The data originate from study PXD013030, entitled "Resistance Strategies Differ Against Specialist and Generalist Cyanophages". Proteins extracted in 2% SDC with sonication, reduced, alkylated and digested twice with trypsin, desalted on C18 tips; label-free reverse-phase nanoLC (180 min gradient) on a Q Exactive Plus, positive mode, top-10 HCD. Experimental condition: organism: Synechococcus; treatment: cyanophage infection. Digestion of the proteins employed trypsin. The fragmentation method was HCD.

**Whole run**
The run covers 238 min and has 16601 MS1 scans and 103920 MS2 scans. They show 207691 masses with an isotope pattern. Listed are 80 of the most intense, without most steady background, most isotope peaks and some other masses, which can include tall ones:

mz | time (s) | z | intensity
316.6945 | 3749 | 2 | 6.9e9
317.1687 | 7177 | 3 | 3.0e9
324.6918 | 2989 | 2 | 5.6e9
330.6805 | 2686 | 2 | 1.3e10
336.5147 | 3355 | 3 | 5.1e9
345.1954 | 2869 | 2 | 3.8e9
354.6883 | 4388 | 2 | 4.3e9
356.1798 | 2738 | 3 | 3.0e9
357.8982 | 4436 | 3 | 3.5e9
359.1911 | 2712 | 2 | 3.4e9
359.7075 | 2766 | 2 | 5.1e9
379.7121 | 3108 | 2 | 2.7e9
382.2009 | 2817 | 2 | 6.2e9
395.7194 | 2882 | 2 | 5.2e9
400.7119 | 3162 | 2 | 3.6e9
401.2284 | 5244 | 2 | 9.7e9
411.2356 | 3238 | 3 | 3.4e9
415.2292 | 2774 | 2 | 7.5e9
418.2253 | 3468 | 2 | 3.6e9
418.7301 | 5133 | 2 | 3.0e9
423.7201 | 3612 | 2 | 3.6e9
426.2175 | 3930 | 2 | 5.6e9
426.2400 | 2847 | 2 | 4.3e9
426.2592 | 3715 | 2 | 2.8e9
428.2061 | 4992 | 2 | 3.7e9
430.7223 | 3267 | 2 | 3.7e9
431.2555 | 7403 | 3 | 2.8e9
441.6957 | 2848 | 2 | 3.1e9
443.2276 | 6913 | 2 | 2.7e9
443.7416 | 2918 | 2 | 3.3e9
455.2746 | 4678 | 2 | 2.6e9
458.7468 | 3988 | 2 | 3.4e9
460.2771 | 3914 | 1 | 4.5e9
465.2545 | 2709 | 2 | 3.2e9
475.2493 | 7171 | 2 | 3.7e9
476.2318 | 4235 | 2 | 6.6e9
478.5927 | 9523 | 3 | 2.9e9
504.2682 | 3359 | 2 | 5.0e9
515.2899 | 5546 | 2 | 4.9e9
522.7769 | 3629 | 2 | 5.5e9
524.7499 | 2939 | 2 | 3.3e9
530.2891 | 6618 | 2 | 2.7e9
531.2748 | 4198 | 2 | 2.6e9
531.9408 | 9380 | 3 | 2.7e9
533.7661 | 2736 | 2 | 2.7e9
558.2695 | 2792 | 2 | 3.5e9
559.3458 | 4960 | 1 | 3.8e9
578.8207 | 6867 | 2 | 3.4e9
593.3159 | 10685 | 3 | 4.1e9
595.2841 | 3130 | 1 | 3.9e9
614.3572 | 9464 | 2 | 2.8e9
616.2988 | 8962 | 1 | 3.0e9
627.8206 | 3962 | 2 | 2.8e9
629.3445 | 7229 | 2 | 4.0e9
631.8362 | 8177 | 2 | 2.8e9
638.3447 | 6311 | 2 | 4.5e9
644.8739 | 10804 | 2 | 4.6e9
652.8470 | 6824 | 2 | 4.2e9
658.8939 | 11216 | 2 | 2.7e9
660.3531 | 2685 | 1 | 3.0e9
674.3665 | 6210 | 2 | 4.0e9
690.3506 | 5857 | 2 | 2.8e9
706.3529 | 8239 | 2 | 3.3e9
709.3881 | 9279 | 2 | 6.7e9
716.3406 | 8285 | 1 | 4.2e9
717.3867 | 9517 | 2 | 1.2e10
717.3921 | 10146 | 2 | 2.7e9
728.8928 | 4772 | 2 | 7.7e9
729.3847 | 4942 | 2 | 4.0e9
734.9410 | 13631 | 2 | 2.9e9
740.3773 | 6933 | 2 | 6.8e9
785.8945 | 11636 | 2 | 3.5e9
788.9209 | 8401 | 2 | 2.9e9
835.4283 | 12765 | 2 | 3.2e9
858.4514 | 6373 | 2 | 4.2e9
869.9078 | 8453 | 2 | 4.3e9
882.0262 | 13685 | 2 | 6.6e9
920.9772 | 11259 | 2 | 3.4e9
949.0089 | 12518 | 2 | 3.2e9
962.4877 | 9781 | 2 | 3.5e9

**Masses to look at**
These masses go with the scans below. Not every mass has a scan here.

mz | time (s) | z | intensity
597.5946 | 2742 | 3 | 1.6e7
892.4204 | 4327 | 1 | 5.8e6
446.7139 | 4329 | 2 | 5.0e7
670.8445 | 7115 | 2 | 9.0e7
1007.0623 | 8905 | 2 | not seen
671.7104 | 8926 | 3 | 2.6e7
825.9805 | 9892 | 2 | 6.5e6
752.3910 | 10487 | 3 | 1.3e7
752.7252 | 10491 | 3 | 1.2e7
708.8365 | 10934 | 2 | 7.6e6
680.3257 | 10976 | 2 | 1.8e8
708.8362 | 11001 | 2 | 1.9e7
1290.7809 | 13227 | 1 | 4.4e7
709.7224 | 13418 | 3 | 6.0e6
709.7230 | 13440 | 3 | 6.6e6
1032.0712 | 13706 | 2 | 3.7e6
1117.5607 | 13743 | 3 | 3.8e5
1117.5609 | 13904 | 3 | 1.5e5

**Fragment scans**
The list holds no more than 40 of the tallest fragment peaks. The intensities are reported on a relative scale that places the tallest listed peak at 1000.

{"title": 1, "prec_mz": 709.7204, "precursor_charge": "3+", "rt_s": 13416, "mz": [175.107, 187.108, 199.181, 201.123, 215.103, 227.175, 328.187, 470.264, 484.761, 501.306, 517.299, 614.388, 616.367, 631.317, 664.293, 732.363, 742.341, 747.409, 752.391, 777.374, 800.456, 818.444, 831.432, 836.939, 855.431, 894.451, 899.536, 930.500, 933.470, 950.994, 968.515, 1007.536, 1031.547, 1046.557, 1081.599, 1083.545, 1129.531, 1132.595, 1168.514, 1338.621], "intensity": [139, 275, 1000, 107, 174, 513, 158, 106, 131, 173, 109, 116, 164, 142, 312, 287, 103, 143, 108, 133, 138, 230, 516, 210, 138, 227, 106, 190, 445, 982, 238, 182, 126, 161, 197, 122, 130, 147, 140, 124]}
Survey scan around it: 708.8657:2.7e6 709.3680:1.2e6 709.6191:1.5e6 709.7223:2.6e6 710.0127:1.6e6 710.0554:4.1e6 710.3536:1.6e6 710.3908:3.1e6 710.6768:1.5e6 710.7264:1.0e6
What it could be:
1) LLLDNRDQLLDAMVQELK: high
Peaks accounted for: {"199.181": "a2", "227.175": "b2", "470.264": "internal-DQLL", "484.761": "b8++", "517.299": "y4", "616.367": "y5", "747.409": "y6", "818.444": "y7", "836.939": "y14++", "894.451": "y15++", "933.470": "y8", "950.994": "y16++", "968.515": "b8", "1007.536": "y17++", "1046.557": "y9", "1081.599": "b9"}

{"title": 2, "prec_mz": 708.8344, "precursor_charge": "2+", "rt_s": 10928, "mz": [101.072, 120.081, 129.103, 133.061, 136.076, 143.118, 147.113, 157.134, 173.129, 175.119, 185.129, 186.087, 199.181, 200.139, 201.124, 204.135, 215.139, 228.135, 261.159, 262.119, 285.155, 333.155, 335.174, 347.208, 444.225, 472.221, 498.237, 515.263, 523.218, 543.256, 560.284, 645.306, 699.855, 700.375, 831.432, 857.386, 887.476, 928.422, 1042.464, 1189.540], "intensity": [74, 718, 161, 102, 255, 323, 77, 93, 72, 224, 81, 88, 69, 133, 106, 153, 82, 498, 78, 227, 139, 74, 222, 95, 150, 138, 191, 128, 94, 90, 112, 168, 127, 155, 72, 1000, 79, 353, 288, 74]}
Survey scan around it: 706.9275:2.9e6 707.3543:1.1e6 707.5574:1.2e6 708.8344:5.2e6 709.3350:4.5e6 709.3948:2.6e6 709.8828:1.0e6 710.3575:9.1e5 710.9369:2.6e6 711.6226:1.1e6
What it could be:
1) GGLFNAPDFYM[Carbamidomethyl]K: medium
Peaks accounted for: {"120.081": "F immonium", "129.103": "y1-H2O", "136.076": "Y immonium", "147.113": "y1", "186.087": "internal-NA", "200.139": "a3", "228.135": "b3", "261.159": "internal-LF", "262.119": "internal-FN", "333.155": "internal-FNA", "335.174": "y2", "472.221": "b5-NH3", "498.237": "y3", "523.218": "internal-PDFY", "543.256": "b6-NH3", "560.284": "b6", "645.306": "y4", "857.386": "y6", "928.422": "y7", "1042.464": "y8", "1189.540": "y9"}

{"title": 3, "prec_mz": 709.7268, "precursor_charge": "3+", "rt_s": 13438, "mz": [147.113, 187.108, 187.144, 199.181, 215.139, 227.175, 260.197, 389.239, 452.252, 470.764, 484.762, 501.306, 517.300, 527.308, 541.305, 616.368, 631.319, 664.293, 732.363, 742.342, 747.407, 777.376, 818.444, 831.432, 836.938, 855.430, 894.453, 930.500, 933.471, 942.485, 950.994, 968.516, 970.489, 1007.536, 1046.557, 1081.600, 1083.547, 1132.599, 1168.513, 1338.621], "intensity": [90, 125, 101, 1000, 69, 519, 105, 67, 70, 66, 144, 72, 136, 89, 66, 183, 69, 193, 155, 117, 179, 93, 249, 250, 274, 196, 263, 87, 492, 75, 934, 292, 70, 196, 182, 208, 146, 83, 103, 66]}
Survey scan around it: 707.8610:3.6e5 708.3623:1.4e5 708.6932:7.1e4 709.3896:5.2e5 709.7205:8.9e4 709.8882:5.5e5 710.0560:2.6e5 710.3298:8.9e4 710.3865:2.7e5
The same precursor as scan 1 and at about the same time. Shared peaks include that scan's y6, y7, y8, y9, y14++, y15++, y16++ and y17++.
What it could be:
1) LLLDNRDQLLDAMVQELK: fairly high
Peaks accounted for: {"147.113": "y1", "199.181": "a2", "227.175": "b2", "260.197": "y2", "389.239": "y3", "484.762": "b8++", "517.300": "y4", "541.305": "b9++", "616.368": "y5", "747.407": "y6", "818.444": "y7", "836.938": "y14++", "894.453": "y15++", "933.471": "y8", "942.485": "y16-NH3++", "950.994": "y16++", "968.516": "b8", "1007.536": "y17++", "1046.557": "y9", "1081.600": "b9"}

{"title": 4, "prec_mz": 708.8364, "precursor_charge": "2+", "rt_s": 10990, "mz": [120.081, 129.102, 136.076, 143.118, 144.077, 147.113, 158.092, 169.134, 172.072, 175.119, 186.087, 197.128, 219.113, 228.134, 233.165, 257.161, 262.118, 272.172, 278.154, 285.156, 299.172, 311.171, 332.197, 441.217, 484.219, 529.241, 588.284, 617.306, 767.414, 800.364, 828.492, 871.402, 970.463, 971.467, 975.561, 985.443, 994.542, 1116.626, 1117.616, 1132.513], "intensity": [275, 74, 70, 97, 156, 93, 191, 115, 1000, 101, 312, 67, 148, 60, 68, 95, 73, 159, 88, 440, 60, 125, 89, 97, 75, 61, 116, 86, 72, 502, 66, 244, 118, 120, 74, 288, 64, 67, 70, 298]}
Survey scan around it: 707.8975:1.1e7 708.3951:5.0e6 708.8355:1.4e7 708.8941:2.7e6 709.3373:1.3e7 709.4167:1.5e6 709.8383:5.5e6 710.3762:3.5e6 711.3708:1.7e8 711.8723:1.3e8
What it could be:
1) [Carbamidomethyl]-GGLFNAPDFYMK: medium
Peaks accounted for: {"120.081": "F immonium", "129.102": "y1-H2O", "136.076": "Y immonium", "144.077": "a2", "147.113": "y1", "158.092": "internal-NA-CO", "172.072": "b2", "186.087": "internal-NA", "257.161": "a3", "262.118": "internal-FN", "278.154": "y2", "285.156": "b3", "441.217": "y3", "484.219": "y8-H2O++", "529.241": "b5-NH3", "588.284": "y4", "617.306": "b6", "800.364": "y6", "871.402": "y7", "985.443": "y8", "1132.513": "y9"}

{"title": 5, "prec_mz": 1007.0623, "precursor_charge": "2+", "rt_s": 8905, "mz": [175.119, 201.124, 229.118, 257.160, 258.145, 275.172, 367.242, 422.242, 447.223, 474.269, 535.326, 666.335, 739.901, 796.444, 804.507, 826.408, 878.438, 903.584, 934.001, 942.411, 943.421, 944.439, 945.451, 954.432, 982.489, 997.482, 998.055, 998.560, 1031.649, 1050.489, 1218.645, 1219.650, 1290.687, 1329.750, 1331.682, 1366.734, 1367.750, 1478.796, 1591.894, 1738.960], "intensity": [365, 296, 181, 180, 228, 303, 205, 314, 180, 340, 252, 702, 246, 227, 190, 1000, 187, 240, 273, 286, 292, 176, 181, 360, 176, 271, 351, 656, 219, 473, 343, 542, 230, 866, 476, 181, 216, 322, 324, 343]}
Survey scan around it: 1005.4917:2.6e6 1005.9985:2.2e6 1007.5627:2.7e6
What it could be:
1) IPRPAAVVVQSGSSELFQK: high
Peaks accounted for: {"257.160": "y2-H2O", "258.145": "y2-NH3", "275.172": "y2", "367.242": "b3", "422.242": "y3", "535.326": "b5", "739.901": "b15++", "796.444": "b16++", "804.507": "b8", "878.438": "y8-NH3", "903.584": "b9", "934.001": "b18++", "982.489": "y9", "998.055": "prec-H2O++", "998.560": "prec-NH3++", "1031.649": "b10", "1290.687": "y12-H2O", "1478.796": "b15", "1591.894": "b16", "1738.960": "b17"}

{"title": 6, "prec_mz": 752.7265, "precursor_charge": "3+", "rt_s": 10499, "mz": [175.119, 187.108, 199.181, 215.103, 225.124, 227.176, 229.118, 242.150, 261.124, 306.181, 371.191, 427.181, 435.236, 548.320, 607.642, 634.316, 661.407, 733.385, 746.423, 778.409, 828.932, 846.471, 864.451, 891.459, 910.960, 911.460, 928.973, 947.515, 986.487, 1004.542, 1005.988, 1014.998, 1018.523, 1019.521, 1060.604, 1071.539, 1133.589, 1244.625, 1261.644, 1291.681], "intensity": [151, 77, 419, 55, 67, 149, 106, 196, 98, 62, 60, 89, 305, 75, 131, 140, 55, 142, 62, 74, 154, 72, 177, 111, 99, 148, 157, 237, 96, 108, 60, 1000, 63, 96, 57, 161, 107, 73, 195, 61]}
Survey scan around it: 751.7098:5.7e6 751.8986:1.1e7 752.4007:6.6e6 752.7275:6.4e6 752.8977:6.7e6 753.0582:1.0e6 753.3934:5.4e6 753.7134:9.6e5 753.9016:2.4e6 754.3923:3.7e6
What it could be:
1) LLGDEATEELLEGGTPEGLRR with an M+1 precursor: fairly high
Peaks accounted for: {"175.119": "y1", "199.181": "a2", "227.176": "b2", "778.409": "y14++", "828.932": "y15++", "864.451": "y16++", "928.973": "y17++", "986.487": "y18++", "1005.988": "y19-H2O++", "1014.998": "y19++"}

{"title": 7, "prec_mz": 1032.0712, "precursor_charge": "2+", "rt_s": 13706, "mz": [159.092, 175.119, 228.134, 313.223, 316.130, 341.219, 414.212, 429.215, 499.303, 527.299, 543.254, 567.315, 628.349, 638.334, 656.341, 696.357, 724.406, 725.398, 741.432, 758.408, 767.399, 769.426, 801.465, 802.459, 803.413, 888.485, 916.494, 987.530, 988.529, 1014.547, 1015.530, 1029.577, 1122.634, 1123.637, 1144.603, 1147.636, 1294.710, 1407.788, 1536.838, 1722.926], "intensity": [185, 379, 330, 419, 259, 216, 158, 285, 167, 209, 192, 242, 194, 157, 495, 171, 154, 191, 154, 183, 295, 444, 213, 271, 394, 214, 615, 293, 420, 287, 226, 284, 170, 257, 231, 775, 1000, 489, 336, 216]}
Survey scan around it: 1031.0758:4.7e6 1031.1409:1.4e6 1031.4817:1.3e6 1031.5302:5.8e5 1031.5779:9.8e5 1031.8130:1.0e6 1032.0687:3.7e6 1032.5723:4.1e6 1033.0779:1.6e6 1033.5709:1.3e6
What it could be:
1) LGGIWELFIPGLAEGSLYK: fairly high
Peaks accounted for: {"159.092": "W immonium", "228.134": "b3", "313.223": "a4", "316.130": "internal-WE", "341.219": "b4", "414.212": "internal-GGIW", "429.215": "internal-IWE", "499.303": "a5", "527.299": "b5", "567.315": "y5", "628.349": "a6", "638.334": "b6-H2O", "656.341": "b6", "696.357": "y6", "741.432": "a7", "767.399": "y7", "769.426": "b7", "916.494": "b8", "1029.577": "b9", "1147.636": "y11", "1294.710": "y12", "1407.788": "y13", "1536.838": "y14", "1722.926": "y15"}

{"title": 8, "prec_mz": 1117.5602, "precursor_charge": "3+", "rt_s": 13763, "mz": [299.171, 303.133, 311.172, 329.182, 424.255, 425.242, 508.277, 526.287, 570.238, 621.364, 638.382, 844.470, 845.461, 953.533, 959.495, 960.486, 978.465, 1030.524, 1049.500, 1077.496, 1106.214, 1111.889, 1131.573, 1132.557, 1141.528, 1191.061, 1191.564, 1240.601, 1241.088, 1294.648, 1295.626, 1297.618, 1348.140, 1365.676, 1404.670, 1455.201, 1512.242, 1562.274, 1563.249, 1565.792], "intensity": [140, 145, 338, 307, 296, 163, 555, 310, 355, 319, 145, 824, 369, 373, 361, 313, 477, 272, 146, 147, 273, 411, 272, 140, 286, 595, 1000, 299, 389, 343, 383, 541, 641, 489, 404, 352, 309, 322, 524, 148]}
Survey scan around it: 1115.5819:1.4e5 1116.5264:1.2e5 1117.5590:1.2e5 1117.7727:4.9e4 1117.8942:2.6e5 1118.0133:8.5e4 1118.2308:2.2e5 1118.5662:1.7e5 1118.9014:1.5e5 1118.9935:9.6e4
What it could be:
1) QVTLTLTNVVEDEDEVTVAYTAN[Deamidated]GANALKDR: fairly high
Peaks accounted for: {"299.171": "internal-NAL", "311.172": "b3-H2O", "329.182": "b3", "424.255": "b4-H2O", "425.242": "b4-NH3", "526.287": "b5-NH3", "638.382": "b6-H2O", "844.470": "y8", "953.533": "b9-NH3", "959.495": "y9", "1030.524": "y10", "1111.889": "prec-NH3+++", "1131.573": "y11", "1141.528": "y21++", "1191.061": "y22++", "1191.564": "y22++ isotope", "1240.601": "y23++", "1294.648": "y12", "1297.618": "y24++", "1348.140": "y25++", "1365.676": "y13", "1404.670": "y26++", "1455.201": "y27++", "1562.274": "y29++", "1565.792": "y15"}

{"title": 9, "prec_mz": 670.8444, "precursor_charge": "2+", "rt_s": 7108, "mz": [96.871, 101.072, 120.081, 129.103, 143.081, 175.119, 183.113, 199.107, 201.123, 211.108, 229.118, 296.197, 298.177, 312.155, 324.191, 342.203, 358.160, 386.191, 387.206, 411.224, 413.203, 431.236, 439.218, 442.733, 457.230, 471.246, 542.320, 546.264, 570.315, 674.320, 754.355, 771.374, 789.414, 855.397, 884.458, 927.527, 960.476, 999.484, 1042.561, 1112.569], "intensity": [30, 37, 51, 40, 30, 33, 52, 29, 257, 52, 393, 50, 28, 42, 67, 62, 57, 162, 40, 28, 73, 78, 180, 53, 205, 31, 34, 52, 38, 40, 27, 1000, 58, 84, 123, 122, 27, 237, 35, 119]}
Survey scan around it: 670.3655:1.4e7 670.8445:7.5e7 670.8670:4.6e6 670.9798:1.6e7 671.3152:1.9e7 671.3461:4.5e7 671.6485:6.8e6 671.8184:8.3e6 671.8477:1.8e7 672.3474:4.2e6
What it could be:
1) EVIDLPQDAANR: high
Peaks accounted for: {"101.072": "Q immonium", "143.081": "internal-AA", "175.119": "y1", "201.123": "a2", "211.108": "b2-H2O", "229.118": "b2", "324.191": "b3-H2O", "342.203": "b3", "386.191": "y7++", "431.236": "y4", "439.218": "b4-H2O", "442.733": "y8++", "457.230": "b4", "542.320": "a5", "546.264": "y5", "570.315": "b5", "674.320": "y6", "754.355": "y7-NH3", "771.374": "y7", "884.458": "y8", "999.484": "y9", "1112.569": "y10"}

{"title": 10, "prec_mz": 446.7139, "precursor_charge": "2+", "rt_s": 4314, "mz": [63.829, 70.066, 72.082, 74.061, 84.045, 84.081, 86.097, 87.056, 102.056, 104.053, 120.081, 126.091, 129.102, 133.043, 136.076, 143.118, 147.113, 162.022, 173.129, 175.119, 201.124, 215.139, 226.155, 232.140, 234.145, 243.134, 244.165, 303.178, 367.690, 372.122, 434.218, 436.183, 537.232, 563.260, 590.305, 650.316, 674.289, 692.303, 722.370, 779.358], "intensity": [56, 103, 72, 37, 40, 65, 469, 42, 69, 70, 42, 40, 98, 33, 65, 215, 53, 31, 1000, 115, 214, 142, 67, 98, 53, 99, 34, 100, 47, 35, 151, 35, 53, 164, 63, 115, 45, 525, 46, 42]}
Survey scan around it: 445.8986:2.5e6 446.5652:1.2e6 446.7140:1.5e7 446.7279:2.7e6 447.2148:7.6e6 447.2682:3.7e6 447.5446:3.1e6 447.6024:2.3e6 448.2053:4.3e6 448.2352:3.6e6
What it could be:
1) SIEEMAGR: high
Peaks accounted for: {"84.045": "E-H2O immonium", "86.097": "L/I immonium", "102.056": "E immonium", "104.053": "M immonium", "173.129": "a2", "175.119": "y1", "201.124": "b2", "215.139": "internal-IE-CO", "232.140": "y2", "243.134": "internal-IE", "303.178": "y3", "434.218": "y4", "563.260": "y5", "674.289": "y6-H2O", "692.303": "y6"}

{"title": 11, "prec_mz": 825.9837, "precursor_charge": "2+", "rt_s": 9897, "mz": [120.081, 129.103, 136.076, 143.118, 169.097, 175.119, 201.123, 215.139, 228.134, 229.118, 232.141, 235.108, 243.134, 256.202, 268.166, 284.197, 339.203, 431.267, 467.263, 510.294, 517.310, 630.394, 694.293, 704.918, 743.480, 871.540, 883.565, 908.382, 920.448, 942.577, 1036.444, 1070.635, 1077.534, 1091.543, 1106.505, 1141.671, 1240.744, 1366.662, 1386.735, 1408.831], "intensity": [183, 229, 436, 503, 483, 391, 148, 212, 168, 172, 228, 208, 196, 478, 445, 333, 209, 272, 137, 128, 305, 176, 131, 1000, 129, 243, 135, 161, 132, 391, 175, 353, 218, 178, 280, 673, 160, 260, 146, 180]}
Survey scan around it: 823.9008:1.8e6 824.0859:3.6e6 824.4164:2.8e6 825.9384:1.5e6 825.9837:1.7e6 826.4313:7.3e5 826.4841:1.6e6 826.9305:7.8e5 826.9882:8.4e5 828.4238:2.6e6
What it could be:
1) LEPAVAQAQLLTLQR: high
Peaks accounted for: {"169.097": "internal-PA", "175.119": "y1", "215.139": "a2", "243.134": "b2", "268.166": "internal-PAV", "339.203": "internal-PAVA", "467.263": "internal-PAVAQ", "510.294": "b5", "517.310": "y4", "630.394": "y5", "704.918": "y13++", "743.480": "y6", "871.540": "y7", "942.577": "y8", "1070.635": "y9", "1141.671": "y10", "1240.744": "y11", "1408.831": "y13"}

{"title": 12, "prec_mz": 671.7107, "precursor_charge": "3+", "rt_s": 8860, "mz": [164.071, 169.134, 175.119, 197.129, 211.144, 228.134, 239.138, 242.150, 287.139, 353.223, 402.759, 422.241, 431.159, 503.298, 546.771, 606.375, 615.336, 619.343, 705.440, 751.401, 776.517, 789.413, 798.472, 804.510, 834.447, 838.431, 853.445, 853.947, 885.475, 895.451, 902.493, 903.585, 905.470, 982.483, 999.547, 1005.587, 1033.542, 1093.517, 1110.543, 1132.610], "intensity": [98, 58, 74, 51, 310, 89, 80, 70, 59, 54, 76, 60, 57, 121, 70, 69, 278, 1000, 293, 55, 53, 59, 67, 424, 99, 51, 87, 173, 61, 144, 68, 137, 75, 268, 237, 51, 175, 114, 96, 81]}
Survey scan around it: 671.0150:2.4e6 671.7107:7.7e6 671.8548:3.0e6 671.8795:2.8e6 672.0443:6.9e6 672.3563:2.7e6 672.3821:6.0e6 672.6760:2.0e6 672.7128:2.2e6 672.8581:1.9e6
The same neutral mass as scan 5, at another charge. The peaks in common include that scan's b8, b9, y3 and y9.
What it could be:
1) IPRPAAVVVQSGSSELFQK: high
Peaks accounted for: {"175.119": "b3-H2O++", "211.144": "b2", "228.134": "internal-VQ", "242.150": "internal-AAV", "353.223": "b7++", "402.759": "b8++", "422.241": "y3", "546.771": "y10-H2O++", "606.375": "b6", "705.440": "b7", "751.401": "y6", "776.517": "a8", "804.510": "b8", "838.431": "y7", "895.451": "y8", "903.585": "b9", "982.483": "y9", "1093.517": "y10-NH3", "1110.543": "y10"}

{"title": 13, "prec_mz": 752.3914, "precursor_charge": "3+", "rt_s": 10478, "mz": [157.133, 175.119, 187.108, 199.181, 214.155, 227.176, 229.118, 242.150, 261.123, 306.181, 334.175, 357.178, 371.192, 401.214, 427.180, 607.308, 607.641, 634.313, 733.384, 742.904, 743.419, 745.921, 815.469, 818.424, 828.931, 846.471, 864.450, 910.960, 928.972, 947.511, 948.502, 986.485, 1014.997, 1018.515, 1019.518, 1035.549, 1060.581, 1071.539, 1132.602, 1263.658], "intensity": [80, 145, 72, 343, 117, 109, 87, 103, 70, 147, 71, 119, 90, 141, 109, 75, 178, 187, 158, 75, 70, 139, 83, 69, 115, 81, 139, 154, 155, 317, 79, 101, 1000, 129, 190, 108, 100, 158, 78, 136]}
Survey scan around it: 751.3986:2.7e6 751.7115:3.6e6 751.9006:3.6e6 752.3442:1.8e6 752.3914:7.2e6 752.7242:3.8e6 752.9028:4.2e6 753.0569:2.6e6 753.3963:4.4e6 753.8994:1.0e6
What it could be:
1) LLGDEATEELLEGGTPEGLRR: fairly high
Peaks accounted for: {"175.119": "y1", "199.181": "a2", "227.176": "b2", "357.178": "internal-LEGG", "828.931": "y15++", "864.450": "y16++", "928.972": "y17++", "986.485": "y18++", "1014.997": "y19++"}
Probably co-isolated: DVETITLVSVTGDR (2+), giving y6 634.313, y7 733.384, y8 846.471, y9 947.511

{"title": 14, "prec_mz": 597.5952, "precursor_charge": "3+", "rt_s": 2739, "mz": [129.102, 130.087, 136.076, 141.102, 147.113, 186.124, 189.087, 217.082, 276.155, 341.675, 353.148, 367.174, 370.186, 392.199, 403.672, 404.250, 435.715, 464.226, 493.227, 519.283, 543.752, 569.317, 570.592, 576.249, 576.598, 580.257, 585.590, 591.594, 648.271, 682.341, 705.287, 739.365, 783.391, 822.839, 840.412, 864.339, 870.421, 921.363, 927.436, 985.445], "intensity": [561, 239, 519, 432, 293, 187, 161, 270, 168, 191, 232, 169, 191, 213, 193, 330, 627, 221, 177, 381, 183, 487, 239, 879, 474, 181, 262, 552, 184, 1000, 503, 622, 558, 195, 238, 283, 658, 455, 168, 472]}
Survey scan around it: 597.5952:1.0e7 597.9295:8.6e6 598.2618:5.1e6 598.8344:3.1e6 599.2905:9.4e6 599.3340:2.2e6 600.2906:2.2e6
What it could be:
1) [Carbamidomethyl]-KQM[Oxidation]DETDSTYDKEK: medium
2) K[Carbamidomethyl]QM[Oxidation]DETDSTYDKEK: very low
The site of the modification is ambiguous.
Peaks accounted for under the best match: {"129.102": "y1-H2O", "130.087": "y1-NH3", "136.076": "Y immonium", "147.113": "y1", "186.124": "b1", "189.087": "internal-ST", "217.082": "internal-TD", "276.155": "y2", "341.675": "y5++", "353.148": "b5++", "392.199": "y6++", "403.672": "b6++", "404.250": "y3", "435.715": "y7++", "493.227": "y8++", "519.283": "y4", "543.752": "y9++", "576.249": "b4", "591.594": "prec-H2O+++", "682.341": "y5", "705.287": "b5", "783.391": "y6", "822.839": "b13++", "870.421": "y7", "921.363": "b7", "985.445": "y8"}

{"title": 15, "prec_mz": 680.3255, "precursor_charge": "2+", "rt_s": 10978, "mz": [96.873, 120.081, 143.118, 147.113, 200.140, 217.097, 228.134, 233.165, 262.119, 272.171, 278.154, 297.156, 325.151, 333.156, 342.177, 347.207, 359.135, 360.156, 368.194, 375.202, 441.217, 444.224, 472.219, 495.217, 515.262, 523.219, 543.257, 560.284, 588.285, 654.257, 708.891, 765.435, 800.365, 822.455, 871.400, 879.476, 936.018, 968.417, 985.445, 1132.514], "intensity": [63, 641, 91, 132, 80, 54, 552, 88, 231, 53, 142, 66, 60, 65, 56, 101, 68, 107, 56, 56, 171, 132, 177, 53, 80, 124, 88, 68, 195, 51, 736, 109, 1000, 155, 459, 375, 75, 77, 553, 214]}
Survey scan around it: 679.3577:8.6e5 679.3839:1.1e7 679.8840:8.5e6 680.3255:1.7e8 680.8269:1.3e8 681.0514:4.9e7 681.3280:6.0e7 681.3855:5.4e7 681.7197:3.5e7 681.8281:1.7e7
What it could be:
1) GGLFNAPDFYMK: high
Peaks accounted for: {"120.081": "F immonium", "147.113": "y1", "200.140": "a3", "228.134": "b3", "262.119": "internal-FN", "278.154": "y2", "333.156": "internal-FNA", "347.207": "a4", "360.156": "internal-PDF", "375.202": "b4", "441.217": "y3", "472.219": "b5-NH3", "523.219": "internal-PDFY", "543.257": "b6-NH3", "560.284": "b6", "588.285": "y4", "654.257": "internal-PDFYM", "800.365": "y6", "871.400": "y7", "968.417": "y8-NH3", "985.445": "y8", "1132.514": "y9"}

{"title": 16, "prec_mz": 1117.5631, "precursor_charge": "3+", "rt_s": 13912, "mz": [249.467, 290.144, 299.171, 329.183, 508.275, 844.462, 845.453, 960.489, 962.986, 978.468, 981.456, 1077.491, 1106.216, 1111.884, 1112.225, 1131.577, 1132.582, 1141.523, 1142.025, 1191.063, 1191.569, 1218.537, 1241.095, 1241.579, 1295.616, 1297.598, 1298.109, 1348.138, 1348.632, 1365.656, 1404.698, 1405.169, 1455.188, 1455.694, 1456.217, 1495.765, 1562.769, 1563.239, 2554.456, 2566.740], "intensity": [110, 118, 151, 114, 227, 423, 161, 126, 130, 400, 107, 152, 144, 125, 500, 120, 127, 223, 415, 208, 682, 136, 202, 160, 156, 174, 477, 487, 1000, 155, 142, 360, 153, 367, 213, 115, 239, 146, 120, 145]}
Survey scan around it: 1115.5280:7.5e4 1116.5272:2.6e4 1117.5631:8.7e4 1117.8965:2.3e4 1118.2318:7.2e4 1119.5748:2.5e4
Same precursor as scan 8, but 2 min later. Shared peaks include that scan's y11, y13, y21++, y22++, y24++, y25++, y26++ and y27++.
What it could be:
1) QVTLTLTNVVEDEDEVTVAYTAN[Deamidated]GANALKDR: fairly high
Peaks accounted for: {"290.144": "y2", "299.171": "internal-NAL", "329.183": "b3", "844.462": "y8", "1111.884": "prec-NH3+++", "1131.577": "y11", "1132.582": "y11 isotope", "1141.523": "y21++", "1142.025": "y21++ isotope", "1191.063": "y22++", "1297.598": "y24++", "1298.109": "y24++ isotope", "1348.138": "y25++", "1348.632": "y13-NH3", "1365.656": "y13", "1404.698": "y26++", "1455.188": "y27++", "1455.694": "y27++ isotope"}

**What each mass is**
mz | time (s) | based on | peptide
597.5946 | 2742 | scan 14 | [Carbamidomethyl]-KQM[Oxidation]DETDSTYDKEK (site uncertain)
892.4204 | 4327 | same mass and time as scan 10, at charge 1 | SIEEMAGR
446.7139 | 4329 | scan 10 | SIEEMAGR
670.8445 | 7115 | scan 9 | EVIDLPQDAANR
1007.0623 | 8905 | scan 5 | IPRPAAVVVQSGSSELFQK
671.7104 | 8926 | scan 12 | IPRPAAVVVQSGSSELFQK
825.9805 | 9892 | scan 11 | LEPAVAQAQLLTLQR
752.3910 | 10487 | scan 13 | LLGDEATEELLEGGTPEGLRR
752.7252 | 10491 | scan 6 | LLGDEATEELLEGGTPEGLRR with an M+1 precursor
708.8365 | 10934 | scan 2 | GGLFNAPDFYM[Carbamidomethyl]K (uncertain)
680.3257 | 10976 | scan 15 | GGLFNAPDFYMK
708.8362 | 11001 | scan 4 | [Carbamidomethyl]-GGLFNAPDFYMK (uncertain)
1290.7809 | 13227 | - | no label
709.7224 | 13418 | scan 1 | LLLDNRDQLLDAMVQELK
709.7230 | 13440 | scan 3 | LLLDNRDQLLDAMVQELK
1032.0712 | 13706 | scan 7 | LGGIWELFIPGLAEGSLYK
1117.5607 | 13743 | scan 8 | QVTLTLTNVVEDEDEVTVAYTAN[Deamidated]GANALKDR
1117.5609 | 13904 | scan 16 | QVTLTLTNVVEDEDEVTVAYTAN[Deamidated]GANALKDR